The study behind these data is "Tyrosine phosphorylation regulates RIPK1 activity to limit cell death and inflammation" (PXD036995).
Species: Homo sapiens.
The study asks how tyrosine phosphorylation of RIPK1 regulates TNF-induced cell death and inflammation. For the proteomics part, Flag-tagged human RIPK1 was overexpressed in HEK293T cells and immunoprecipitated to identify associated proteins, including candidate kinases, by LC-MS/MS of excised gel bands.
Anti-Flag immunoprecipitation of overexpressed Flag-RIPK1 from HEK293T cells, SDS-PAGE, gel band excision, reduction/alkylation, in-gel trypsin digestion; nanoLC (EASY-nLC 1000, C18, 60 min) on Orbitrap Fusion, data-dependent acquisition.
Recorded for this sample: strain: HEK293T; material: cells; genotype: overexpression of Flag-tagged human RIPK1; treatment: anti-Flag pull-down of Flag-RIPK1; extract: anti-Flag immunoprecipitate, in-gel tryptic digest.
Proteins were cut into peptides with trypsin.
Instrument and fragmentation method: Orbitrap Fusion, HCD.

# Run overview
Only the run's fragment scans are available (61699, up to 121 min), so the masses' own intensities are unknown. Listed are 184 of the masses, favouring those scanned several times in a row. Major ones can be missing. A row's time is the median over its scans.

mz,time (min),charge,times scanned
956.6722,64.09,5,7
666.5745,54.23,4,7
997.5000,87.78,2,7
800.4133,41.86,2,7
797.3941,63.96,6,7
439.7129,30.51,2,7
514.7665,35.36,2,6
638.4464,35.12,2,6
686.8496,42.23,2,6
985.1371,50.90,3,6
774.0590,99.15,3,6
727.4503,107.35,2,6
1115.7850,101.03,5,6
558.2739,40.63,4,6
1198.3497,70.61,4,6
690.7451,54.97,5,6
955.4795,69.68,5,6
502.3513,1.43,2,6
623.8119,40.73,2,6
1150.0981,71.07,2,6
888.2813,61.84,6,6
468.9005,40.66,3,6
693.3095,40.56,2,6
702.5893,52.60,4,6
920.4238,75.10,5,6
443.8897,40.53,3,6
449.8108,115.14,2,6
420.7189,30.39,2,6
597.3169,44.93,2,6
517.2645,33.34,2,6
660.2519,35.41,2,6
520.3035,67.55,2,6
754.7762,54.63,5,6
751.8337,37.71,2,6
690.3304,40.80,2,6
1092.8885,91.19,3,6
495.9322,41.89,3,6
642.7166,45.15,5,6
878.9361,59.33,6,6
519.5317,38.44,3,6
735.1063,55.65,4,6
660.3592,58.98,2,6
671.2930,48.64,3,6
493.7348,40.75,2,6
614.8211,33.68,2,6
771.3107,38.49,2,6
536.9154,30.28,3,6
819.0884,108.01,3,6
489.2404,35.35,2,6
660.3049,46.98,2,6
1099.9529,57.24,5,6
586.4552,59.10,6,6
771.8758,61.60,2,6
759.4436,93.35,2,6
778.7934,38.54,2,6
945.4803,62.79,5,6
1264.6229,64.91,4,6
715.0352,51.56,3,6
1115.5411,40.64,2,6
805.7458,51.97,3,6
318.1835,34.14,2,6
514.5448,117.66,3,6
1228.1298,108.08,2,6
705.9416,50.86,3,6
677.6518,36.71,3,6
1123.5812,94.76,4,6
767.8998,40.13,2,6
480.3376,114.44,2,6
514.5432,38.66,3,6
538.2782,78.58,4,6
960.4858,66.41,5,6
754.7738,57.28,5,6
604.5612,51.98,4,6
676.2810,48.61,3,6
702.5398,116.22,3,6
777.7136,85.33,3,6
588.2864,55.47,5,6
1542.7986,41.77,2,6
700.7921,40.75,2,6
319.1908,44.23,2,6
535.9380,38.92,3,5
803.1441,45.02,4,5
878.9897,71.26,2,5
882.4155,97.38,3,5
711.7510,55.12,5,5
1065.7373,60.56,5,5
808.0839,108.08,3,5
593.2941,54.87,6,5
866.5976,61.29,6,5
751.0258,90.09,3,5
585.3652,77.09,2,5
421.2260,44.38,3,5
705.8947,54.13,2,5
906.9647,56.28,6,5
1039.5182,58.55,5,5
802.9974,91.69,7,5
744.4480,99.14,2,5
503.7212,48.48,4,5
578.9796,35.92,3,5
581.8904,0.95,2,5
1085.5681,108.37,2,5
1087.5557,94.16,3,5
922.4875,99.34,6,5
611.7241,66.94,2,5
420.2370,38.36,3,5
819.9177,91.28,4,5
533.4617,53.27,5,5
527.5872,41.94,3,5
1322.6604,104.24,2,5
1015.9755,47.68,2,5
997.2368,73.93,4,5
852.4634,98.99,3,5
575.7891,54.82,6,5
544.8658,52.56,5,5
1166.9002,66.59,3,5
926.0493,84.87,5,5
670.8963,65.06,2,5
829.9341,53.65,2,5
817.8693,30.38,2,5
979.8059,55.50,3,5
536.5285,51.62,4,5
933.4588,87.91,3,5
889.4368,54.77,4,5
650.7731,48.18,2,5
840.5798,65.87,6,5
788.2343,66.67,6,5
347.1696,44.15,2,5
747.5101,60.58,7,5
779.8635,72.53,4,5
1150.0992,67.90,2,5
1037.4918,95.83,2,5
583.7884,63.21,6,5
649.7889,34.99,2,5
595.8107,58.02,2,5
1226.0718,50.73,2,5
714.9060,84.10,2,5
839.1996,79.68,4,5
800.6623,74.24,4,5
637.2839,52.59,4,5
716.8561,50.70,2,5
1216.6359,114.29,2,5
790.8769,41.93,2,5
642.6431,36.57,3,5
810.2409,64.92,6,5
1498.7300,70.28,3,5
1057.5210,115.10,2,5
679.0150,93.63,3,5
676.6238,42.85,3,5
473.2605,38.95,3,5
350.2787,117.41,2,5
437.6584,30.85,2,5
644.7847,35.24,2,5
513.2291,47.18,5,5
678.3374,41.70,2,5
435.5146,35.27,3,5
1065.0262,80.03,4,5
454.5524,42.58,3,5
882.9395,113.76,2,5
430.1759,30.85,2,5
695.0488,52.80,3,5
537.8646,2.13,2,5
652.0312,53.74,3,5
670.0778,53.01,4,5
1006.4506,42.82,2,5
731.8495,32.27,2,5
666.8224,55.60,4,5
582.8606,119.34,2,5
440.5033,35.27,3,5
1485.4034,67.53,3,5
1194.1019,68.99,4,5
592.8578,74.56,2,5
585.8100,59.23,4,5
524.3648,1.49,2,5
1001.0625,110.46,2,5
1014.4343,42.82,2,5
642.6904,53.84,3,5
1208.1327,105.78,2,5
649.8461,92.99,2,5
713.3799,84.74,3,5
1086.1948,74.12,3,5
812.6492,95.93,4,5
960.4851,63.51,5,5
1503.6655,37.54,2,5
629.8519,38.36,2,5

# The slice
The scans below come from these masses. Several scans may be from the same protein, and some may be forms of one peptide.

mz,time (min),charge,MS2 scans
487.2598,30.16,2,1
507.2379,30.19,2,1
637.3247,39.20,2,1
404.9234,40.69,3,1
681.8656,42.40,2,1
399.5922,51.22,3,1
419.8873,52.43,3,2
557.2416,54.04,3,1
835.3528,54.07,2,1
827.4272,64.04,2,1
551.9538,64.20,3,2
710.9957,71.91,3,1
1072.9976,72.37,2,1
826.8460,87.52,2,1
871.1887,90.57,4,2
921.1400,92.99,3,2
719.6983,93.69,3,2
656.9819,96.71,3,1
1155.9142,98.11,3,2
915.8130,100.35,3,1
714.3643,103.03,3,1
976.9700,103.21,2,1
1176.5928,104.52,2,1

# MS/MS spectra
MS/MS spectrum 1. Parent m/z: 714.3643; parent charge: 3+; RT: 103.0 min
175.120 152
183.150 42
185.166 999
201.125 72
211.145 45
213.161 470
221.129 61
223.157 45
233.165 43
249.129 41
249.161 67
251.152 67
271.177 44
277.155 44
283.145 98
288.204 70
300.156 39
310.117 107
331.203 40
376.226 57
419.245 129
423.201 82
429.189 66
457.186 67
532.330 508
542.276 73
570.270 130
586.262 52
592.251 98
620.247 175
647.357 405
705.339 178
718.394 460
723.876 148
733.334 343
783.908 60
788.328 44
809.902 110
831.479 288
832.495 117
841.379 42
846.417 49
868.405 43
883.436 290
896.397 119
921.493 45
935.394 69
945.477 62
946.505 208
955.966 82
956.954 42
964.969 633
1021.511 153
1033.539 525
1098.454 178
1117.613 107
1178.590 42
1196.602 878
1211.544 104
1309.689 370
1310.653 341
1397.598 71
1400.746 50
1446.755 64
Proposed peptides: {"VLYFGDHLYSDLADLMLR": "firm, 99%"}
From: 5'-nucleotidase domain-containing protein 2 (NT5DC2, Q9H857)
Matched peaks: 175.120 -> y1 | 185.166 -> a2 | 213.161 -> b2 | 223.157 -> int(HL-CO) | 249.161 -> int(LY-CO) | 251.152 -> int(HL) | 271.177 -> y2-NH3 | 277.155 -> int(LY) | 288.204 -> y2 | 300.156 -> int(DLA) | 310.117 -> int(GDH) | 376.226 -> b3 | 419.245 -> y3 | 423.201 -> int(GDHL) | 457.186 -> int(FGDH) | 532.330 -> y4 | 647.357 -> y5 | 718.394 -> y6 | 723.876 -> y12^2 | 809.902 -> y14^2 | 831.479 -> y7 | 883.436 -> y15^2 | 946.505 -> y8 | 955.966 -> y16-H2O^2 | 964.969 -> y16^2 | 1021.511 -> y17^2 | 1033.539 -> y9 | 1178.590 -> y10-H2O | 1196.602 -> y10 | 1309.689 -> y11 | 1446.755 -> y12

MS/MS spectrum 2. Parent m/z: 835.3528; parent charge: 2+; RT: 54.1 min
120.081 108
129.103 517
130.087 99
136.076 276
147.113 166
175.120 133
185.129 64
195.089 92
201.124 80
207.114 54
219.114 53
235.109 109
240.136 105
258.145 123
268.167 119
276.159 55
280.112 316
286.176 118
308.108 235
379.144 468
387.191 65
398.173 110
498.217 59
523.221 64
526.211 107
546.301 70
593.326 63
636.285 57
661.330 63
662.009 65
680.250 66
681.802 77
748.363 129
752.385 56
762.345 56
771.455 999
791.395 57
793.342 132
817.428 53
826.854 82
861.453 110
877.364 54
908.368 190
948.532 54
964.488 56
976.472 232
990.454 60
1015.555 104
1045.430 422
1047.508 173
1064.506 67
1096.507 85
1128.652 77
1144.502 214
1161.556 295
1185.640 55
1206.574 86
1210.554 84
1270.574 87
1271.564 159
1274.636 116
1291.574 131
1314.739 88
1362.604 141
Proposed peptides: {"C[Carbamidomethyl]FAFVHDLC[Carbamidomethyl]DEEK": "good, 90%"}
From: tRNA N(3)-cytidine methyltransferase METTL2B (METTL2B, Q6P1Q9) (or a close relative)
Matched peaks: 120.081 -> Imm-F | 129.103 -> y1-H2O | 130.087 -> y1-NH3 | 147.113 -> y1 | 258.145 -> y2-H2O | 276.159 -> y2 | 280.112 -> a2 | 308.108 -> b2 | 379.144 -> b3 | 387.191 -> y3-H2O | 498.217 -> a4 | 523.221 -> y8^2 | 526.211 -> b4 | 680.250 -> y5 | 681.802 -> y11^2 | 762.345 -> b6 | 793.342 -> y6 | 826.854 -> precursor-NH3^2 | 877.364 -> b7 | 908.368 -> y7 | 990.454 -> b8 | 1045.430 -> y8 | 1144.502 -> y9 | 1291.574 -> y10 | 1362.604 -> y11

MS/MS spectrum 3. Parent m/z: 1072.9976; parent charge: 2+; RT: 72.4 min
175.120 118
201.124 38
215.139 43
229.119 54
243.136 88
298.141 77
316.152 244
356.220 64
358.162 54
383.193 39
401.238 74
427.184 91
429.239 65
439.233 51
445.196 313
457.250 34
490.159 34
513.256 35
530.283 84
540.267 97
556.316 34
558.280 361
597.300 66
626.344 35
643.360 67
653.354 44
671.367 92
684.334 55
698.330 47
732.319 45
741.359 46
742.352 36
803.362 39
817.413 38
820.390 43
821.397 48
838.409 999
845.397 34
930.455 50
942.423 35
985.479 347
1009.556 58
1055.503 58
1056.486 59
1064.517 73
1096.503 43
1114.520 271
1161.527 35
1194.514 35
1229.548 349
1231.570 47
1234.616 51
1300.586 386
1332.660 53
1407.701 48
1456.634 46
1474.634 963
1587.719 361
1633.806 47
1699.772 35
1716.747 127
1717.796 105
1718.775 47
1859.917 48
Proposed peptides: {"ISDLEIC[Propionamide]ADEFPGSSATYR": "fair, 75%", "none of these": "speculative, 25%"}
From: tRNA N(3)-cytidine methyltransferase METTL2B (METTL2B, Q6P1Q9) (or a close relative), if the peptide is right
Matched peaks: 175.120 -> y1 | 201.124 -> b2 | 215.139 -> int(LE-CO) | 229.119 -> int(DL) | 243.136 -> int(LE) | 298.141 -> b3-H2O | 316.152 -> b3 | 356.220 -> int(LEI) | 358.162 -> int(DLE) | 401.238 -> a4 | 429.239 -> b4 | 439.233 -> y3 | 445.196 -> int(SDLE) | 490.159 -> int(C[Propionamide]ADE) | 530.283 -> a5 | 540.267 -> b5-H2O | 558.280 -> b5 | 597.300 -> y5 | 653.354 -> b6-H2O | 671.367 -> b6 | 684.334 -> y6 | 741.359 -> y7 | 820.390 -> y8-H2O | 838.409 -> y8 | 985.479 -> y9 | 1096.503 -> y10-H2O | 1114.520 -> y10 | 1229.548 -> y11 | 1300.586 -> y12 | 1456.634 -> y13-H2O | 1474.634 -> y13 | 1587.719 -> y14 | 1716.747 -> y15

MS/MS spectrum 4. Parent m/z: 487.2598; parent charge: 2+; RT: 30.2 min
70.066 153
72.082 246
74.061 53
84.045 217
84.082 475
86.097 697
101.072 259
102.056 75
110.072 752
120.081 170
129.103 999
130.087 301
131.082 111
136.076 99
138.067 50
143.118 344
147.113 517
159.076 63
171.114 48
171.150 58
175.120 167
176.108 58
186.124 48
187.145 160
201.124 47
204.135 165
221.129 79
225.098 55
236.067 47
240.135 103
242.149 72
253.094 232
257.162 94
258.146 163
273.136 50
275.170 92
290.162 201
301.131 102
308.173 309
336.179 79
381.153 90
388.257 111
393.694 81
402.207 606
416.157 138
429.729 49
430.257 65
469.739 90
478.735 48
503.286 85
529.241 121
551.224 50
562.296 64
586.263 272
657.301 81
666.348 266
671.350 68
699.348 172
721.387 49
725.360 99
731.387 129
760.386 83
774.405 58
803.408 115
Proposed peptides: {"GLHYDIQK": "firm, 99%"}
From: 5'-nucleotidase domain-containing protein 2 (NT5DC2, Q9H857)
Matched peaks: 84.045 -> Imm-Q-NH3 | 84.082 -> Imm-K-NH3 | 86.097 -> Imm-L/I | 101.072 -> Imm-Q | 110.072 -> Imm-H | 129.103 -> y1-H2O | 130.087 -> y1-NH3 | 136.076 -> Imm-Y | 143.118 -> a2 | 147.113 -> y1 | 171.114 -> b2 | 242.149 -> int(IQ) | 257.162 -> y2-H2O | 258.146 -> y2-NH3 | 273.136 -> int(HY-CO) | 275.170 -> y2 | 290.162 -> b3-H2O | 301.131 -> int(HY) | 308.173 -> b3 | 388.257 -> y3 | 393.694 -> y6-NH3^2 | 402.207 -> y6^2 | 416.157 -> int(HYD) | 503.286 -> y4 | 529.241 -> int(LHYD) | 586.263 -> b5 | 666.348 -> y5 | 671.350 -> a6 | 699.348 -> b6 | 803.408 -> y6

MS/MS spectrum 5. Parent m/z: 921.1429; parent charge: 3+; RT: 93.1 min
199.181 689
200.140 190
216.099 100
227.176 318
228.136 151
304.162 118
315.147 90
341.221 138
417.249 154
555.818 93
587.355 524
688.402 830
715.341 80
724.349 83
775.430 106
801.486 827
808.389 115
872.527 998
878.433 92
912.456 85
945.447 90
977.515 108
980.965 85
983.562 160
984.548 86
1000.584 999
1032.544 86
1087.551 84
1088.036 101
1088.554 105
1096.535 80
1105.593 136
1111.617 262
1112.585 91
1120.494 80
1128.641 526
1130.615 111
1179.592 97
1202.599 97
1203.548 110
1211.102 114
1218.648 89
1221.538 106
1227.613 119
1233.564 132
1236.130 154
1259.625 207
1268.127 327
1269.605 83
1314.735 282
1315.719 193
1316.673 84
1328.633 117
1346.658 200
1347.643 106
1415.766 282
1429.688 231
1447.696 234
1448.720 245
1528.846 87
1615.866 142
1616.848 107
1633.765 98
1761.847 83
Proposed peptides: {"IINTEQYM[Oxidation]HSLTWQQALTGLLER": "firm, 99%"}
From: 5'-nucleotidase domain-containing protein 2 (NT5DC2, Q9H857)
Matched peaks: 199.181 -> a2 | 200.140 -> int(IN-CO) | 216.099 -> int(NT) | 227.176 -> b2 | 228.136 -> int(IN) | 304.162 -> y2 | 315.147 -> int(WQ) | 341.221 -> b3 | 417.249 -> y3 | 555.818 -> y10-H2O^2 | 587.355 -> y5 | 688.402 -> y6 | 715.341 -> b12-H2O^2 | 724.349 -> b12^2 | 801.486 -> y7 | 808.389 -> b13-H2O^2 | 872.527 -> y8 | 945.447 -> b15^2 | 980.965 -> b16^2 | 983.562 -> y9-NH3 | 1000.584 -> y9 | 1087.551 -> y18-NH3^2 | 1088.036 -> b18^2 | 1111.617 -> y10-NH3 | 1128.641 -> y10 | 1202.599 -> y20-NH3^2 | 1211.102 -> y20^2 | 1233.564 -> b10 | 1236.130 -> y21-CH4SO^2 | 1259.625 -> y21-NH3^2 | 1268.127 -> y21^2 | 1314.735 -> y11 | 1328.633 -> b11-H2O | 1346.658 -> b11 | 1415.766 -> y12 | 1429.688 -> b12-H2O | 1447.696 -> b12 | 1528.846 -> y13 | 1615.866 -> y14 | 1633.765 -> b13 | 1761.847 -> b14

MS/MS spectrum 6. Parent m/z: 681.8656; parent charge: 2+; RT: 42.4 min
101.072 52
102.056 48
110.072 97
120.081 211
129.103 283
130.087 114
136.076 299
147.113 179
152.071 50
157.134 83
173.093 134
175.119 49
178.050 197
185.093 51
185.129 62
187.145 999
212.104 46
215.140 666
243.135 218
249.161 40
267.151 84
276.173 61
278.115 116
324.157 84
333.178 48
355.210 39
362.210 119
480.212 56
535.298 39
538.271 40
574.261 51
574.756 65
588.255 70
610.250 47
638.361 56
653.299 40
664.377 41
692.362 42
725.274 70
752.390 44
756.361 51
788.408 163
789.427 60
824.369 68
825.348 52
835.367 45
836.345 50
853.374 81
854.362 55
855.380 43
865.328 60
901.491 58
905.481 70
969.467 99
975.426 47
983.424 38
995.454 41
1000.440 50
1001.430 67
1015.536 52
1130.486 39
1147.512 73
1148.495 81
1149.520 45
Proposed peptides: {"ALYNIGNVYHAK": "firm, 98%"}
From: G-protein-signaling modulator 1 (GPSM1, Q86YR5) (or a close relative)
Matched peaks: 110.072 -> Imm-H | 129.103 -> y1-H2O | 130.087 -> y1-NH3 | 136.076 -> Imm-Y | 147.113 -> y1 | 157.134 -> a2 | 185.129 -> b2 | 355.210 -> y3 | 788.408 -> y7 | 901.491 -> y8 | 1015.536 -> y9

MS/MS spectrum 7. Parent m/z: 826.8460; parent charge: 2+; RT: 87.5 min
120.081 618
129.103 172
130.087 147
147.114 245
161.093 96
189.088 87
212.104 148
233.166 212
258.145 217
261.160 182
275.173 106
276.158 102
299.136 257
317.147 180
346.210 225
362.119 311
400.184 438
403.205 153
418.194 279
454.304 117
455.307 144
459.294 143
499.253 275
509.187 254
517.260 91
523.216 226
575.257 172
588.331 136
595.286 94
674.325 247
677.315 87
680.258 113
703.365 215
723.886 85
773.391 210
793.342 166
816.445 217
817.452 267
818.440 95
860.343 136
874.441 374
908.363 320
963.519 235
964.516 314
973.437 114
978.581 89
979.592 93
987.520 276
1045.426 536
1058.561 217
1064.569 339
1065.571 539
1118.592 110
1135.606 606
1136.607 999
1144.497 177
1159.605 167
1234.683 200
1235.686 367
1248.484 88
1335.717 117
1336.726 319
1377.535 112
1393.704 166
Relative to scan 2, this peptide measures about 17.01 Da lighter. Recurring here: scan 2's y1, y2, y5, y6, y7, y8, y8^2 and y9. Shifted by that mass: that scan's b4 to 509.187, b7 to 860.343, b8 to 973.437.
Proposed peptides: {"C[Pyro-carbamidomethyl]FAFVHDLC[Carbamidomethyl]DEEK": "fair, 70%", "none of these": "speculative, 30%"}
From: tRNA N(3)-cytidine methyltransferase METTL2B (METTL2B, Q6P1Q9) (or a close relative), if the peptide is right
Matched peaks: 120.081 -> Imm-F | 129.103 -> y1-H2O | 130.087 -> y1-NH3 | 147.114 -> y1 | 258.145 -> y2-H2O | 276.158 -> y2 | 362.119 -> b3 | 509.187 -> b4 | 523.216 -> y8^2 | 680.258 -> y5 | 793.342 -> y6 | 860.343 -> b7 | 908.363 -> y7 | 973.437 -> b8 | 1045.426 -> y8 | 1144.497 -> y9 | 1248.484 -> b10 | 1377.535 -> b11

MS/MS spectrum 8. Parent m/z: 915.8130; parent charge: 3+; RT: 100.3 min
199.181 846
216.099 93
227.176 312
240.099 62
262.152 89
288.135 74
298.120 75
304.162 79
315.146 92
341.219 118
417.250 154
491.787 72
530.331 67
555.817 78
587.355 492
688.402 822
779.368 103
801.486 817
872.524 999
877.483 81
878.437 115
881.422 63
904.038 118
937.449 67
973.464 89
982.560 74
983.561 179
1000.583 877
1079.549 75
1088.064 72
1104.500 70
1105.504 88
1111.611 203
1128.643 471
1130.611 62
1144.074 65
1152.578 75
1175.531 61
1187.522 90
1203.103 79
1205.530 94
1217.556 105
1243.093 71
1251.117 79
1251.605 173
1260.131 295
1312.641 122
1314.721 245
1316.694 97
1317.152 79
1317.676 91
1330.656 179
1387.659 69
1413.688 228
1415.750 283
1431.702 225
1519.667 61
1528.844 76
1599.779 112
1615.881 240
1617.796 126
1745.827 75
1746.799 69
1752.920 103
Relative to scan 5, the neutral mass is about 15.99 Da lighter. The peaks in common include scan 5's y7, y8, y9, y10, y11, y12, y13 and y14. Moved by the same mass: that scan's b10 to 1217.556, b11 to 1330.656, b12 to 1431.702, b13 to 1617.796, b14 to 1745.827.
Proposed peptides: {"IINTEQYMHSLTWQQALTGLLER": "firm, 99%"}
From: 5'-nucleotidase domain-containing protein 2 (NT5DC2, Q9H857)
Matched peaks: 199.181 -> a2 | 216.099 -> int(NT) | 227.176 -> b2 | 288.135 -> int(TW) | 304.162 -> y2 | 315.146 -> int(WQ) | 341.219 -> b3 | 417.250 -> y3 | 491.787 -> y9-H2O^2 | 530.331 -> y4 | 555.817 -> y10-H2O^2 | 587.355 -> y5 | 688.402 -> y6 | 801.486 -> y7 | 872.524 -> y8 | 937.449 -> b15^2 | 982.560 -> y9-H2O | 983.561 -> y9-NH3 | 1000.583 -> y9 | 1079.549 -> y18-NH3^2 | 1088.064 -> y18^2 | 1111.611 -> y10-NH3 | 1128.643 -> y10 | 1144.074 -> y19-NH3^2 | 1152.578 -> y19^2 | 1203.103 -> y20^2 | 1217.556 -> b10 | 1251.117 -> y21-H2O^2 | 1251.605 -> y21-NH3^2 | 1260.131 -> y21^2 | 1312.641 -> b11-H2O | 1314.721 -> y11 | 1330.656 -> b11 | 1413.688 -> b12-H2O | 1415.750 -> y12 | 1431.702 -> b12 | 1528.844 -> y13 | 1599.779 -> b13-H2O | 1615.881 -> y14 | 1617.796 -> b13 | 1745.827 -> b14 | 1752.920 -> y15

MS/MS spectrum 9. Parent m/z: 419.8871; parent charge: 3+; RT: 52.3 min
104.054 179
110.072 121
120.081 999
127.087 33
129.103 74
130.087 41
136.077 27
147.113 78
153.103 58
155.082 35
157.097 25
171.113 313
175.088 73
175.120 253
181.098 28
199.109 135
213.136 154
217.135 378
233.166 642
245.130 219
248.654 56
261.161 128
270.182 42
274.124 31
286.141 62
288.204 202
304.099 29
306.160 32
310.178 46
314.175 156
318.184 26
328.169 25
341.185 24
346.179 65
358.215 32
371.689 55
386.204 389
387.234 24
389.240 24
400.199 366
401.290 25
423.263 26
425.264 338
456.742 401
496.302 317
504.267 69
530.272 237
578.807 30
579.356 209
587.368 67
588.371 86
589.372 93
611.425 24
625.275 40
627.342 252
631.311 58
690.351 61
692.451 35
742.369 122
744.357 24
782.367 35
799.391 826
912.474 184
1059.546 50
Proposed peptides: {"TPFLGDMAHIR": "firm, 99%"}
From: 5'-nucleotidase domain-containing protein 2 (NT5DC2, Q9H857)
Matched peaks: 104.054 -> Imm-M | 110.072 -> Imm-H | 120.081 -> Imm-F | 171.113 -> a2 | 175.120 -> y1 | 181.098 -> b2-H2O | 199.109 -> b2 | 213.136 -> y3^2 | 217.135 -> int(PF-CO) | 233.166 -> int(FL-CO) | 245.130 -> int(PF) | 248.654 -> y4^2 | 261.161 -> int(FL) | 286.141 -> int(LGD) | 288.204 -> y2 | 304.099 -> int(GDM) | 314.175 -> y5^2 | 318.184 -> a3 | 328.169 -> b3-H2O | 346.179 -> b3 | 358.215 -> int(PFL) | 371.689 -> y6^2 | 386.204 -> y10^3 | 400.199 -> y7^2 | 425.264 -> y3 | 456.742 -> y8^2 | 496.302 -> y4 | 530.272 -> y9^2 | 578.807 -> y10^2 | 627.342 -> y5 | 631.311 -> b6 | 742.369 -> y6 | 782.367 -> y7-NH3 | 799.391 -> y7 | 912.474 -> y8 | 1059.546 -> y9

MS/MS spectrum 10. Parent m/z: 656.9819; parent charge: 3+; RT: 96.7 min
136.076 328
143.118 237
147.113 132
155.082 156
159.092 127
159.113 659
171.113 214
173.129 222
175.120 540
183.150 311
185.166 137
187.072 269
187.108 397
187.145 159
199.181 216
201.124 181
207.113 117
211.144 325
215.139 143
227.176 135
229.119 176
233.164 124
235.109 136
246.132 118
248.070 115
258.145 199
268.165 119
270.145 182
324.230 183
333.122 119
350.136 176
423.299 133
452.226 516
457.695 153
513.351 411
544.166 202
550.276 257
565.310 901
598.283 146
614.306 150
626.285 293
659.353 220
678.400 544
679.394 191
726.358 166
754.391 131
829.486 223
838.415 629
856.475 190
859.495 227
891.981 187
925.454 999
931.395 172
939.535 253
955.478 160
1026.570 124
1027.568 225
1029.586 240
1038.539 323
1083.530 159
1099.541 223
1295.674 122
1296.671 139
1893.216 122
Proposed peptides: {"FSDLYM[Oxidation]ASLSC[Carbamidomethyl]LLNYR": "firm, 99%"}
From: 5'-nucleotidase domain-containing protein 2 (NT5DC2, Q9H857)
Matched peaks: 136.076 -> Imm-Y | 175.120 -> y1 | 207.113 -> a2 | 235.109 -> b2 | 350.136 -> b3 | 452.226 -> y3 | 565.310 -> y4 | 626.285 -> b5 | 678.400 -> y5 | 838.415 -> y6 | 925.454 -> y7 | 931.395 -> b8 | 1038.539 -> y8

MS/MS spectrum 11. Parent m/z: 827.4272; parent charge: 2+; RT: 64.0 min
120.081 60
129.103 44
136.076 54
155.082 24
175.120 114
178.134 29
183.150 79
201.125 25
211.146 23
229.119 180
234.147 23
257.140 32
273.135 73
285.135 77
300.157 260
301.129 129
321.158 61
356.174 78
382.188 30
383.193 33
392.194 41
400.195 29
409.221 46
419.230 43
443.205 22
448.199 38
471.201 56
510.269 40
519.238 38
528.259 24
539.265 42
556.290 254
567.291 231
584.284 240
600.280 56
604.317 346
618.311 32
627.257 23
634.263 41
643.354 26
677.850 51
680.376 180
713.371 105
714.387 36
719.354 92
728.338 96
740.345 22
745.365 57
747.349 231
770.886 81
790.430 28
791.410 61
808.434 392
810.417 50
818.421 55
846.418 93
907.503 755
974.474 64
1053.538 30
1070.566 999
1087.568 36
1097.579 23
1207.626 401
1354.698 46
Proposed peptides: {"IDAFHYVQLGTAYR": "firm, 99%"}
From: 5'-nucleotidase domain-containing protein 2 (NT5DC2, Q9H857)
Matched peaks: 120.081 -> Imm-F | 136.076 -> Imm-Y | 175.120 -> y1 | 201.125 -> a2 | 229.119 -> b2 | 257.140 -> int(FH-CO) | 273.135 -> int(HY-CO) | 285.135 -> int(FH) | 300.157 -> b3 | 301.129 -> int(HY) | 321.158 -> y2-NH3 | 356.174 -> int(AFH) | 392.194 -> y3-NH3 | 409.221 -> y3 | 448.199 -> int(FHY) | 471.201 -> int(DAFH) | 510.269 -> y4 | 519.238 -> int(AFHY) | 528.259 -> int(HYVQ) | 556.290 -> a5 | 567.291 -> y5 | 584.284 -> b5 | 604.317 -> y10^2 | 677.850 -> y11^2 | 680.376 -> y6 | 713.371 -> y12^2 | 719.354 -> a6 | 747.349 -> b6 | 770.886 -> y13^2 | 790.430 -> y7-H2O | 791.410 -> y7-NH3 | 808.434 -> y7 | 818.421 -> precursor-H2O^2 | 846.418 -> b7 | 907.503 -> y8 | 974.474 -> b8 | 1053.538 -> y9-NH3 | 1070.566 -> y9 | 1087.568 -> b9 | 1207.626 -> y10 | 1354.698 -> y11

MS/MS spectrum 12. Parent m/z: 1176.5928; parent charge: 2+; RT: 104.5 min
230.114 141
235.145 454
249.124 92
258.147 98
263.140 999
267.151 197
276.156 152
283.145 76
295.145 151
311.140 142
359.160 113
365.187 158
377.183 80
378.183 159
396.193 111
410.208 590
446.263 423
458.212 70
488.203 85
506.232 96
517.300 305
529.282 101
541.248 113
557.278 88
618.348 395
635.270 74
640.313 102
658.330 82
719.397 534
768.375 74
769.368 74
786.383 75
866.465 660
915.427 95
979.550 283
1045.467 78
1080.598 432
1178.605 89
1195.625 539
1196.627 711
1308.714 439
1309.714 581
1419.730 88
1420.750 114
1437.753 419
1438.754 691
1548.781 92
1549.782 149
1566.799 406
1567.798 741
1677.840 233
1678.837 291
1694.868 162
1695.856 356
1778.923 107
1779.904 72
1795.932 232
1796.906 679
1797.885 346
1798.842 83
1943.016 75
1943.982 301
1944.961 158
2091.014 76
Proposed peptides: {"VYFFTQEELDTLFTTAGLEK": "firm, 99%"}
From: tRNA N(3)-cytidine methyltransferase METTL2B (METTL2B, Q6P1Q9) (or a close relative)
Matched peaks: 230.114 -> int(TQ) | 235.145 -> a2 | 249.124 -> int(FT) | 258.147 -> y2-H2O | 263.140 -> b2 | 267.151 -> int(FF-CO) | 276.156 -> y2 | 283.145 -> int(YF-CO) | 295.145 -> int(FF) | 311.140 -> int(YF) | 359.160 -> int(TQE) | 377.183 -> int(FTQ) | 378.183 -> int(FFT-H2O) | 396.193 -> int(FFT) | 410.208 -> b3 | 446.263 -> y4 | 458.212 -> int(YFF) | 488.203 -> int(TQEE) | 517.300 -> y5 | 529.282 -> a4 | 557.278 -> b4 | 618.348 -> y6 | 640.313 -> b5-H2O | 658.330 -> b5 | 719.397 -> y7 | 768.375 -> b6-H2O | 786.383 -> b6 | 866.465 -> y8 | 915.427 -> b7 | 979.550 -> y9 | 1080.598 -> y10 | 1178.605 -> y11-NH3 | 1195.625 -> y11 | 1196.627 -> y11 M+1 | 1308.714 -> y12 | 1309.714 -> y12 M+1 | 1419.730 -> y13-H2O | 1437.753 -> y13 | 1438.754 -> y13 M+1 | 1548.781 -> y14-H2O | 1549.782 -> y14-NH3 | 1566.799 -> y14 | 1567.798 -> y14 M+1 | 1677.840 -> y15-NH3 | 1678.837 -> y15-NH3 M+1 | 1694.868 -> y15

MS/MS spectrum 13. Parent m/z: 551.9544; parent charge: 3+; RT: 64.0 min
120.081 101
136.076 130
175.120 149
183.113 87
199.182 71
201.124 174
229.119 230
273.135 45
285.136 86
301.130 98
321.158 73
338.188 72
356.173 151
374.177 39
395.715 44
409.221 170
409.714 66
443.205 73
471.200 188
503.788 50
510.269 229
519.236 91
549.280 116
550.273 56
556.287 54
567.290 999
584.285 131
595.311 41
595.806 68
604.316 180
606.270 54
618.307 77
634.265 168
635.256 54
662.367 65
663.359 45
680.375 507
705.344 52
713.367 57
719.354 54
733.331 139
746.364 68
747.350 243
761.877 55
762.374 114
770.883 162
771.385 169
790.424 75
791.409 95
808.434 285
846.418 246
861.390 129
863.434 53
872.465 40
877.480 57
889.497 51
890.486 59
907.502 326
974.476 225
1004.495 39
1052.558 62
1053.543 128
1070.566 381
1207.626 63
The same neutral mass as scan 11, at another charge and at about the same time. Recurring here: that scan's y6, y7, y8, y9, y10, y10^2, y12^2 and y13^2.
Proposed peptides: {"IDAFHYVQLGTAYR": "firm, 99%"}
From: 5'-nucleotidase domain-containing protein 2 (NT5DC2, Q9H857)
Matched peaks: 120.081 -> Imm-F | 136.076 -> Imm-Y | 175.120 -> y1 | 201.124 -> a2 | 229.119 -> b2 | 273.135 -> int(HY-CO) | 285.136 -> int(FH) | 301.130 -> int(HY) | 321.158 -> y2-NH3 | 356.173 -> int(AFH) | 374.177 -> b6^2 | 395.715 -> y7-H2O^2 | 409.221 -> y3 | 471.200 -> int(DAFH) | 510.269 -> y4 | 519.236 -> int(AFHY) | 549.280 -> y5-H2O | 556.287 -> a5 | 567.290 -> y5 | 584.285 -> b5 | 595.311 -> y10-H2O^2 | 595.806 -> y10-NH3^2 | 604.316 -> y10^2 | 662.367 -> y6-H2O | 680.375 -> y6 | 713.367 -> y12^2 | 719.354 -> a6 | 747.350 -> b6 | 761.877 -> y13-H2O^2 | 762.374 -> y13-NH3^2 | 770.883 -> y13^2 | 771.385 -> y13^2 M+1 | 790.424 -> y7-H2O | 791.409 -> y7-NH3 | 808.434 -> y7 | 846.418 -> b7 | 889.497 -> y8-H2O | 907.502 -> y8 | 974.476 -> b8 | 1052.558 -> y9-H2O | 1053.543 -> y9-NH3 | 1070.566 -> y9 | 1207.626 -> y10

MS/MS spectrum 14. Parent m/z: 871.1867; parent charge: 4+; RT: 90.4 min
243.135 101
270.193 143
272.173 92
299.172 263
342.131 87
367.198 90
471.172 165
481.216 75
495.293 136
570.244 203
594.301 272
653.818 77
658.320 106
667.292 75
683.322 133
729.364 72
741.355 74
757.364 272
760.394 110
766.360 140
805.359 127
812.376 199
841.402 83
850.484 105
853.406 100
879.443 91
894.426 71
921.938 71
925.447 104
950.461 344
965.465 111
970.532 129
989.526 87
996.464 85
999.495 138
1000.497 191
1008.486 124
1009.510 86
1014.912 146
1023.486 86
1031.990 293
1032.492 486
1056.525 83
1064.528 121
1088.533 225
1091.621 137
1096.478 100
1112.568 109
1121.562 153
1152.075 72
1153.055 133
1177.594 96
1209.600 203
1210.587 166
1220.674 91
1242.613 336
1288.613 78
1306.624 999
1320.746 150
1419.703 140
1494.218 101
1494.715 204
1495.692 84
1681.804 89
Proposed peptides: {"GLQPVPDEEVIELYGGTQHIPLYQM[Oxidation]SGFYGK": "good, 90%"}
From: 5'-nucleotidase domain-containing protein 2 (NT5DC2, Q9H857)
Matched peaks: 243.135 -> int(IE) | 299.172 -> b3 | 342.131 -> int(PDE) | 367.198 -> y3 | 471.172 -> int(PDEE) | 495.293 -> b5 | 570.244 -> int(PDEEV) | 653.818 -> y11^2 | 658.320 -> y6 | 667.292 -> int(PVPDEE) | 683.322 -> int(PDEEVI) | 741.355 -> y7-CH4SO | 805.359 -> y7 | 921.938 -> y16^2 | 950.461 -> y17^2 | 965.465 -> b9 | 996.464 -> y26^3 | 1023.486 -> b19-NH3^2 | 1031.990 -> b19^2 | 1032.492 -> b19^2 M+1 | 1064.528 -> b10 | 1088.533 -> b20^2 | 1096.478 -> y9 | 1153.055 -> y20^2 | 1177.594 -> b11 | 1209.600 -> y21^2 | 1242.613 -> y11-CH4SO | 1288.613 -> y11-H2O | 1306.624 -> y11 | 1419.703 -> y12 | 1494.218 -> y26^2 | 1494.715 -> y26^2 M+1

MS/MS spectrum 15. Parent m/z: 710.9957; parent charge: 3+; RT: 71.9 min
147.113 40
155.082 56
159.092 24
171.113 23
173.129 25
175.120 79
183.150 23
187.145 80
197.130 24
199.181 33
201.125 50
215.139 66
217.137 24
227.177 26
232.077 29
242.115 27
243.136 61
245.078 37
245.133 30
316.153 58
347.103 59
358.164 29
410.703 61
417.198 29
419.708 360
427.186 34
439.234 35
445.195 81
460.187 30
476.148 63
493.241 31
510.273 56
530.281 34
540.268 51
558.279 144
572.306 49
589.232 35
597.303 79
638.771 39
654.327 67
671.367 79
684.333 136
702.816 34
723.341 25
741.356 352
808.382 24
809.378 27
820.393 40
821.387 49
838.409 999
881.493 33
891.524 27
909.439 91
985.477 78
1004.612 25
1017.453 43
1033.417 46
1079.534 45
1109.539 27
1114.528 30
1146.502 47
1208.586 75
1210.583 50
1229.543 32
Proposed peptides: {"ISDLEIC[Carbamidomethyl]ADEFPGSSATYR": "good, 95%"}
From: tRNA N(3)-cytidine methyltransferase METTL2B (METTL2B, Q6P1Q9) (or a close relative)
Matched peaks: 155.082 -> int(PG) | 173.129 -> a2 | 175.120 -> y1 | 201.125 -> b2 | 215.139 -> int(LE-CO) | 232.077 -> int(C[Carbamidomethyl]A) | 242.115 -> int(PGS) | 243.136 -> int(LE) | 245.078 -> int(DE) | 316.153 -> b3 | 347.103 -> int(C[Carbamidomethyl]AD) | 358.164 -> int(DLE) | 410.703 -> y8-H2O^2 | 419.708 -> y8^2 | 439.234 -> y3 | 445.195 -> int(SDLE) | 460.187 -> int(IC[Carbamidomethyl]AD) | 476.148 -> int(C[Carbamidomethyl]ADE) | 493.241 -> y9^2 | 510.273 -> y4 | 530.281 -> a5 | 540.268 -> b5-H2O | 558.279 -> b5 | 597.303 -> y5 | 671.367 -> b6 | 684.333 -> y6 | 723.341 -> y7-H2O | 741.356 -> y7 | 820.393 -> y8-H2O | 821.387 -> y8-NH3 | 838.409 -> y8 | 985.477 -> y9 | 1017.453 -> b9 | 1114.528 -> y10 | 1146.502 -> b10 | 1229.543 -> y11

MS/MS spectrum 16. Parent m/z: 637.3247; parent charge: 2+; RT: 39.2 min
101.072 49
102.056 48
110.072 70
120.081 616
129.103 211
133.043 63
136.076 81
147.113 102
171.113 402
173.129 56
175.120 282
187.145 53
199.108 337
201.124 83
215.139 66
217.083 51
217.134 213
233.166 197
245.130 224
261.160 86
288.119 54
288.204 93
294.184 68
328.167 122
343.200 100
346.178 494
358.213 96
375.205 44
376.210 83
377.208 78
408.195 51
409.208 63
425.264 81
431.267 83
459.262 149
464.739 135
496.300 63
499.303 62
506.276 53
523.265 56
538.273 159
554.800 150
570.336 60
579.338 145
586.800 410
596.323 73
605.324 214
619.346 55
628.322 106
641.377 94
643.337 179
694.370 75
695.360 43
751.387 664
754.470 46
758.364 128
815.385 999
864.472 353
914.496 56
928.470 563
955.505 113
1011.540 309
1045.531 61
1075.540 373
Relative to scan 9, the neutral mass is about 16.00 Da heavier. Shared peaks include scan 9's b2, b3, y1, y2, y3 and y4. Moved by the same mass, divided by the ion's charge: that scan's y5 to 643.337, y6 to 758.364, y7 to 815.385, y7^2 to 408.195, y8 to 928.470.
Proposed peptides: {"TPFLGDM[Oxidation]AHIR": "firm, 99%"}
From: 5'-nucleotidase domain-containing protein 2 (NT5DC2, Q9H857)
Matched peaks: 110.072 -> Imm-H | 120.081 -> Imm-F | 171.113 -> a2 | 175.120 -> y1 | 199.108 -> b2 | 217.134 -> int(PF-CO) | 233.166 -> int(FL-CO) | 245.130 -> int(PF) | 261.160 -> int(FL) | 288.204 -> y2 | 328.167 -> b3-H2O | 346.178 -> b3 | 358.213 -> int(PFL) | 408.195 -> y7^2 | 425.264 -> y3 | 431.267 -> a4 | 459.262 -> b4 | 464.739 -> y8^2 | 496.300 -> y4 | 506.276 -> y9-CH4SO^2 | 538.273 -> y9^2 | 554.800 -> y10-CH4SO^2 | 579.338 -> y5-CH4SO | 586.800 -> y10^2 | 605.324 -> precursor-CH4SO^2 | 628.322 -> precursor-H2O^2 | 643.337 -> y5 | 694.370 -> y6-CH4SO | 751.387 -> y7-CH4SO | 758.364 -> y6 | 815.385 -> y7 | 864.472 -> y8-CH4SO | 928.470 -> y8 | 1011.540 -> y9-CH4SO | 1075.540 -> y9

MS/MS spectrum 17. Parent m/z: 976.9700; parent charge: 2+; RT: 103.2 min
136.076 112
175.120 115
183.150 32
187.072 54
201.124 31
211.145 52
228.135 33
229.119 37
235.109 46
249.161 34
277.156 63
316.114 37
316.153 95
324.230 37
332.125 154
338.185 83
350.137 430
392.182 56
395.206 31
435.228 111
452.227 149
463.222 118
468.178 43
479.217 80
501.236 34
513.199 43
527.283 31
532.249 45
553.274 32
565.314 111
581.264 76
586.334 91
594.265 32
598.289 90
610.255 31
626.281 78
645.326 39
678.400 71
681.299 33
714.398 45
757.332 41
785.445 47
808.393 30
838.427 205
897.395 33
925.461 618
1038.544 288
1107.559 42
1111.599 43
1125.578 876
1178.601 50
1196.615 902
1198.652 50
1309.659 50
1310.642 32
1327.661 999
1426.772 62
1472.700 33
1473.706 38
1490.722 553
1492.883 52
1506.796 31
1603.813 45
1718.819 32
Relative to scan 10, the neutral mass is about 16.00 Da lighter. Recurring here: scan 10's b5, y1, y3, y4, y5, y6, y7 and y8.
Proposed peptides: {"FSDLYMASLSC[Carbamidomethyl]LLNYR": "firm, 99%"}
From: 5'-nucleotidase domain-containing protein 2 (NT5DC2, Q9H857)
Matched peaks: 136.076 -> Imm-Y | 175.120 -> y1 | 201.124 -> int(SL) | 228.135 -> int(LN) | 229.119 -> int(DL) | 235.109 -> b2 | 249.161 -> int(LY-CO) | 277.156 -> int(LY) | 316.153 -> int(SDL) | 332.125 -> b3-H2O | 338.185 -> y2 | 350.137 -> b3 | 392.182 -> int(DLY) | 435.228 -> a4 | 452.227 -> y3 | 463.222 -> b4 | 479.217 -> int(SDLY) | 565.314 -> y4 | 598.289 -> a5 | 626.281 -> b5 | 678.400 -> y5 | 757.332 -> b6 | 838.427 -> y6 | 897.395 -> b8-H2O | 925.461 -> y7 | 1038.544 -> y8 | 1107.559 -> y9-H2O | 1125.578 -> y9 | 1178.601 -> y10-H2O | 1196.615 -> y10 | 1309.659 -> y11-H2O | 1310.642 -> y11-NH3 | 1327.661 -> y11 | 1472.700 -> y12-H2O | 1473.706 -> y12-NH3 | 1490.722 -> y12 | 1603.813 -> y13 | 1718.819 -> y14

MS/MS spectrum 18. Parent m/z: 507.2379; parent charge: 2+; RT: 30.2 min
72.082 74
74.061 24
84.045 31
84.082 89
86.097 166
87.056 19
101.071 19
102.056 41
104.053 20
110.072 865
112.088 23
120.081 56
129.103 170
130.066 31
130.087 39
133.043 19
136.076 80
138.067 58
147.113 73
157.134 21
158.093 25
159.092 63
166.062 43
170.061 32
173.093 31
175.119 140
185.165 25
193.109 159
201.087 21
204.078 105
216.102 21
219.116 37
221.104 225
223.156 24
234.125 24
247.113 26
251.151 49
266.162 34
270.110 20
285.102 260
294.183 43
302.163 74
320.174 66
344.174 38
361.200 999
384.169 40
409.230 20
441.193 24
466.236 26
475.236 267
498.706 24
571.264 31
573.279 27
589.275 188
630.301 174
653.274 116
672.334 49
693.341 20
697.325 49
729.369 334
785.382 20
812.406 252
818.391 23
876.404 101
Proposed peptides: {"HM[Oxidation]VGPDWR": "firm, 99%"}
From: 5'-nucleotidase domain-containing protein 2 (NT5DC2, Q9H857)
Matched peaks: 72.082 -> Imm-V | 104.053 -> Imm-M | 110.072 -> Imm-H | 112.088 -> Imm-R-NH3 | 158.093 -> y1-NH3 | 159.092 -> Imm-W | 175.119 -> y1 | 219.116 -> int(M[Oxidation]V-CO) | 221.104 -> b2-CH4SO | 247.113 -> int(M[Oxidation]V) | 270.110 -> int(GPD) | 285.102 -> b2 | 320.174 -> b3-CH4SO | 344.174 -> y2-NH3 | 361.200 -> y2 | 384.169 -> b3 | 441.193 -> b4 | 475.236 -> precursor-CH4SO^2 | 573.279 -> y4 | 589.275 -> b6-CH4SO | 630.301 -> y5 | 653.274 -> b6 | 729.369 -> y6 | 812.406 -> y7-CH4SO | 876.404 -> y7

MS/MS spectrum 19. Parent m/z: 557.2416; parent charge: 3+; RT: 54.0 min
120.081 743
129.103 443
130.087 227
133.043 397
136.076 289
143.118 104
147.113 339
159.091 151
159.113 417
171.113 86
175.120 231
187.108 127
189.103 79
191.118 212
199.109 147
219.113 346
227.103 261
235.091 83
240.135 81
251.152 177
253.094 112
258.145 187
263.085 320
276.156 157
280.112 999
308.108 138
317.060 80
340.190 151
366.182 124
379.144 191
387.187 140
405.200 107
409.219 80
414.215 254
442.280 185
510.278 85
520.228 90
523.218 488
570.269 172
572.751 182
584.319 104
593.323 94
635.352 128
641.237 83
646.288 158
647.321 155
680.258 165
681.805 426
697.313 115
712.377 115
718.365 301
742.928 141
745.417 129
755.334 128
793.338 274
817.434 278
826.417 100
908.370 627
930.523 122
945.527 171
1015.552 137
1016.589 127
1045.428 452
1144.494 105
Same neutral mass as scan 2, at another charge and at about the same time. Shared peaks include scan 2's y2, y5, y6, y7, y8, y8^2, y9 and y11^2.
Proposed peptides: {"C[Carbamidomethyl]FAFVHDLC[Carbamidomethyl]DEEK": "firm, 99%"}
From: tRNA N(3)-cytidine methyltransferase METTL2B (METTL2B, Q6P1Q9) (or a close relative)
Matched peaks: 120.081 -> Imm-F | 129.103 -> y1-H2O | 130.087 -> y1-NH3 | 133.043 -> a1 | 147.113 -> y1 | 191.118 -> int(FA-CO) | 219.113 -> int(FA) | 253.094 -> int(HD) | 258.145 -> y2-H2O | 276.156 -> y2 | 280.112 -> a2 | 308.108 -> b2 | 366.182 -> int(FAF) | 379.144 -> b3 | 387.187 -> y3-H2O | 405.200 -> y3 | 520.228 -> y4 | 523.218 -> y8^2 | 572.751 -> y9^2 | 646.288 -> y10^2 | 680.258 -> y5 | 681.805 -> y11^2 | 755.334 -> y12^2 | 793.338 -> y6 | 908.370 -> y7 | 1045.428 -> y8 | 1144.494 -> y9
Likely co-fragmented peptide: IHYIGQNEPELLVAHAYTR (4+), giving 175.120 -> y1 | 251.152 -> b2 | 414.215 -> b3 | 584.319 -> b5 | 712.377 -> b6 | 718.365 -> y6 | 817.434 -> y7 | 930.523 -> y8

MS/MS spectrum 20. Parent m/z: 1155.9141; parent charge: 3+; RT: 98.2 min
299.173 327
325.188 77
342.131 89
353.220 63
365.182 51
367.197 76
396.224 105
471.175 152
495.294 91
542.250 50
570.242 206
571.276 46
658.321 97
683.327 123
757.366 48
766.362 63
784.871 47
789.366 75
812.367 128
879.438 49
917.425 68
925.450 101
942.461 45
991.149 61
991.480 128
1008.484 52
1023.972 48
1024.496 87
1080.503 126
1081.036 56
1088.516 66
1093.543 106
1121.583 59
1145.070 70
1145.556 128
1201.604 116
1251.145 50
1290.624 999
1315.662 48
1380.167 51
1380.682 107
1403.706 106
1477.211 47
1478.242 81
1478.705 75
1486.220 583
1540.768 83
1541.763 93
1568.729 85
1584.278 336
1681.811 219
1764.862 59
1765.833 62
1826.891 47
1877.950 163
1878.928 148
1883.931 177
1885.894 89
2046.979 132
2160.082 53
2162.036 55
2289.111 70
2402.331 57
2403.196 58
Against scan 14, the neutral mass is about 16.00 Da lighter. The peaks in common include scan 14's b3, b5, y3 and y6. Moved by the same mass, divided by the ion's charge: that scan's y7 to 789.366, y9 to 1080.503, y11 to 1290.624, y12 to 1403.706, y17^2 to 942.461.
Proposed peptides: {"GLQPVPDEEVIELYGGTQHIPLYQMSGFYGK": "firm, 99%"}
From: 5'-nucleotidase domain-containing protein 2 (NT5DC2, Q9H857)
Matched peaks: 299.173 -> b3 | 325.188 -> int(QPV) | 342.131 -> int(PDE) | 367.197 -> y3 | 396.224 -> b4 | 471.175 -> int(PDEE) | 495.294 -> b5 | 570.242 -> int(PDEEV) | 658.321 -> y6 | 683.327 -> int(PDEEVI) | 789.366 -> y7 | 917.425 -> y8 | 942.461 -> y17^2 | 1080.503 -> y9 | 1145.070 -> y20^2 | 1201.604 -> y21^2 | 1251.145 -> y22^2 | 1290.624 -> y11 | 1315.662 -> y23^2 | 1380.167 -> y24^2 | 1403.706 -> y12 | 1477.211 -> y26-H2O^2 | 1486.220 -> y26^2 | 1540.768 -> y13 | 1541.763 -> b28-NH3^2 | 1584.278 -> y28^2 | 1826.891 -> y16 | 1883.931 -> y17 | 2046.979 -> y18 | 2160.082 -> y19 | 2289.111 -> y20

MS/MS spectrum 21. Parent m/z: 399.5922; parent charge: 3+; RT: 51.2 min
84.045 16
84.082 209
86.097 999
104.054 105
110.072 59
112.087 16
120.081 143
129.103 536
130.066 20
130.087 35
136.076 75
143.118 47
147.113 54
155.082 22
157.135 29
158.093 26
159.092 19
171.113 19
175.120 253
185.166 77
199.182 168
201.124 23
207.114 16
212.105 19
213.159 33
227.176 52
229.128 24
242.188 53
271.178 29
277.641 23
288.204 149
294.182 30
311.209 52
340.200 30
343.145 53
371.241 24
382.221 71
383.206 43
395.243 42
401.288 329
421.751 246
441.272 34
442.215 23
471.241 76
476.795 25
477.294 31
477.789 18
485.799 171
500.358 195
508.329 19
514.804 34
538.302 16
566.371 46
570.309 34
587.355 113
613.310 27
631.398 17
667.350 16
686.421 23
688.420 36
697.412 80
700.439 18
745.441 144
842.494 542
Proposed peptides: {"LLKPGGMVLLR": "firm, 99%"}
From: tRNA N(3)-cytidine methyltransferase METTL2B (METTL2B, Q6P1Q9)
Matched peaks: 84.082 -> Imm-K-NH3 | 86.097 -> Imm-L/I | 104.054 -> Imm-M | 112.087 -> Imm-R-NH3 | 155.082 -> int(PG) | 158.093 -> y1-NH3 | 175.120 -> y1 | 185.166 -> int(VL-CO) | 199.182 -> a2 | 212.105 -> int(PGG) | 213.159 -> int(VL) | 227.176 -> b2 | 242.188 -> int(LK) | 271.178 -> y2-NH3 | 288.204 -> y2 | 340.200 -> b7-H2O^2 | 343.145 -> int(PGGM) | 401.288 -> y3 | 421.751 -> y8^2 | 442.215 -> int(PGGMV) | 485.799 -> y9^2 | 500.358 -> y4 | 566.371 -> b6 | 631.398 -> y5 | 688.420 -> y6 | 697.412 -> b7 | 745.441 -> y7 | 842.494 -> y8

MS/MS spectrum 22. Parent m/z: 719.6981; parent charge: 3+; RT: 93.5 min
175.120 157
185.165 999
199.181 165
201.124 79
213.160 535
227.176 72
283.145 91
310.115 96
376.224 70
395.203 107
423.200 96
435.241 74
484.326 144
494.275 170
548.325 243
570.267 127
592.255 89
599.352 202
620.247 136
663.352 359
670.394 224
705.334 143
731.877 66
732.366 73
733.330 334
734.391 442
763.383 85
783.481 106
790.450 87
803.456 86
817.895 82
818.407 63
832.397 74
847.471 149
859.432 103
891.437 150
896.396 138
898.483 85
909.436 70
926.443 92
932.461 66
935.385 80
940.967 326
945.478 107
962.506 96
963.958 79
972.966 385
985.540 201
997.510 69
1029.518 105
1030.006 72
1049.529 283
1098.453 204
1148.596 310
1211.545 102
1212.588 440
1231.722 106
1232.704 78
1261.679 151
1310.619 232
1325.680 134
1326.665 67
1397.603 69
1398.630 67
Compared with scan 1, this peptide measures about 16.00 Da heavier. Shared peaks include scan 1's b2, b3 and y1. Shifted by that mass: that scan's y3 to 435.241, y4 to 548.325, y5 to 663.352, y6 to 734.391, y7 to 847.471.
Proposed peptides: {"VLYFGDHLYSDLADLM[Oxidation]LR": "firm, 99%"}
From: 5'-nucleotidase domain-containing protein 2 (NT5DC2, Q9H857)
Matched peaks: 175.120 -> y1 | 185.165 -> a2 | 213.160 -> b2 | 310.115 -> int(GDH) | 376.224 -> b3 | 423.200 -> int(GDHL) | 435.241 -> y3 | 484.326 -> y4-CH4SO | 548.325 -> y4 | 599.352 -> y5-CH4SO | 663.352 -> y5 | 670.394 -> y6-CH4SO | 731.877 -> y12^2 | 734.391 -> y6 | 783.481 -> y7-CH4SO | 817.895 -> y14^2 | 832.397 -> b7 | 847.471 -> y7 | 859.432 -> y15-CH4SO^2 | 891.437 -> y15^2 | 926.443 -> b16-H2O^2 | 940.967 -> y16-CH4SO^2 | 945.478 -> b8 | 962.506 -> y8 | 963.958 -> y16-H2O^2 | 972.966 -> y16^2 | 985.540 -> y9-CH4SO | 997.510 -> y17-CH4SO^2 | 1029.518 -> y17^2 | 1049.529 -> y9 | 1148.596 -> y10-CH4SO | 1212.588 -> y10 | 1261.679 -> y11-CH4SO | 1310.619 -> b11 | 1325.680 -> y11

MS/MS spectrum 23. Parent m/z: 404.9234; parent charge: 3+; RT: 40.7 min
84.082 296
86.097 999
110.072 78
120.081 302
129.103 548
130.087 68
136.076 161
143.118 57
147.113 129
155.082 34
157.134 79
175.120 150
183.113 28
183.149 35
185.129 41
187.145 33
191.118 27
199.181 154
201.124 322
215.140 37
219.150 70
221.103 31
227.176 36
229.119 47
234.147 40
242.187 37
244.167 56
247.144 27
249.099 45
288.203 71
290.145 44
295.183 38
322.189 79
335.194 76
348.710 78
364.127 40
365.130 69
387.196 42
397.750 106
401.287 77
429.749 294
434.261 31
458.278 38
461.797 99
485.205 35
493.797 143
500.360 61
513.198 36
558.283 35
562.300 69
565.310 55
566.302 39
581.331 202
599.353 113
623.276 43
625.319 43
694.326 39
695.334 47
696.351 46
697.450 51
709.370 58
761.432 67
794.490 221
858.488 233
Against scan 21, the neutral mass is about 15.99 Da heavier. Recurring here: that scan's b2, y1, y2, y3 and y4. Shifted by that mass, divided by the ion's charge: that scan's y7 to 761.432, y8 to 858.488, y8^2 to 429.749, y9^2 to 493.797.
Proposed peptides: {"LLKPGGM[Oxidation]VLLR": "firm, 99%"}
From: tRNA N(3)-cytidine methyltransferase METTL2B (METTL2B, Q6P1Q9)
Matched peaks: 84.082 -> Imm-K-NH3 | 86.097 -> Imm-L/I | 175.120 -> y1 | 199.181 -> a2 | 227.176 -> b2 | 288.203 -> y2 | 397.750 -> y8-CH4SO^2 | 401.287 -> y3 | 429.749 -> y8^2 | 461.797 -> y9-CH4SO^2 | 493.797 -> y9^2 | 500.360 -> y4 | 761.432 -> y7 | 794.490 -> y8-CH4SO | 858.488 -> y8

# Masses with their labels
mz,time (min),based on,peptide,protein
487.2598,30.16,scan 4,GLHYDIQK,NT5DC2
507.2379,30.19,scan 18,HM[Oxidation]VGPDWR,NT5DC2
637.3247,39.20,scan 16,TPFLGDM[Oxidation]AHIR,NT5DC2
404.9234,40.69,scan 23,LLKPGGM[Oxidation]VLLR,METTL2B
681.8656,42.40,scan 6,ALYNIGNVYHAK,GPSM1 (or a close relative)
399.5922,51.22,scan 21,LLKPGGMVLLR,METTL2B
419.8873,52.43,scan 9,TPFLGDMAHIR,NT5DC2
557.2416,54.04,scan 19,C[Carbamidomethyl]FAFVHDLC[Carbamidomethyl]DEEK,METTL2B (or a close relative)
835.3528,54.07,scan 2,C[Carbamidomethyl]FAFVHDLC[Carbamidomethyl]DEEK,METTL2B (or a close relative)
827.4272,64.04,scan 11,IDAFHYVQLGTAYR,NT5DC2
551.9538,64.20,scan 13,IDAFHYVQLGTAYR,NT5DC2
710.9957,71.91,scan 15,ISDLEIC[Carbamidomethyl]ADEFPGSSATYR,METTL2B (or a close relative)
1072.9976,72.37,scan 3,ISDLEIC[Propionamide]ADEFPGSSATYR (uncertain),"METTL2B (or a close relative), if the peptide is right"
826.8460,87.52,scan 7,C[Pyro-carbamidomethyl]FAFVHDLC[Carbamidomethyl]DEEK (uncertain),"METTL2B (or a close relative), if the peptide is right"
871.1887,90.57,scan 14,GLQPVPDEEVIELYGGTQHIPLYQM[Oxidation]SGFYGK,NT5DC2
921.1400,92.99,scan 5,IINTEQYM[Oxidation]HSLTWQQALTGLLER,NT5DC2
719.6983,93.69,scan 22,VLYFGDHLYSDLADLM[Oxidation]LR,NT5DC2
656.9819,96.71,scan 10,FSDLYM[Oxidation]ASLSC[Carbamidomethyl]LLNYR,NT5DC2
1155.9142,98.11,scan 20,GLQPVPDEEVIELYGGTQHIPLYQMSGFYGK,NT5DC2
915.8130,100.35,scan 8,IINTEQYMHSLTWQQALTGLLER,NT5DC2
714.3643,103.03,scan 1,VLYFGDHLYSDLADLMLR,NT5DC2
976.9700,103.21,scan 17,FSDLYMASLSC[Carbamidomethyl]LLNYR,NT5DC2
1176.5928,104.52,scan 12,VYFFTQEELDTLFTTAGLEK,METTL2B (or a close relative)

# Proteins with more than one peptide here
- Scans 1, 4, 5, 8, 9, 10, 11, 13, 14, 16, 17, 18, 20 and 22: 8 peptides of 5'-nucleotidase domain-containing protein 2 (NT5DC2, Q9H857). These scans cover residues 120-127, 133-177, 281-288, 353-370, 388-410, 465-480 and 510-520 of its 520 residues.
- Scans 2, 12, 15, 19, 21 and 23: 4 peptides of tRNA N(3)-cytidine methyltransferase METTL2B (METTL2B, Q6P1Q9). These scans cover residues 165-183, 233-245, 281-291 and 322-341 of its 378 residues. 3 of the peptides could also come from a close relative. Scans 3 and 7 may belong here too.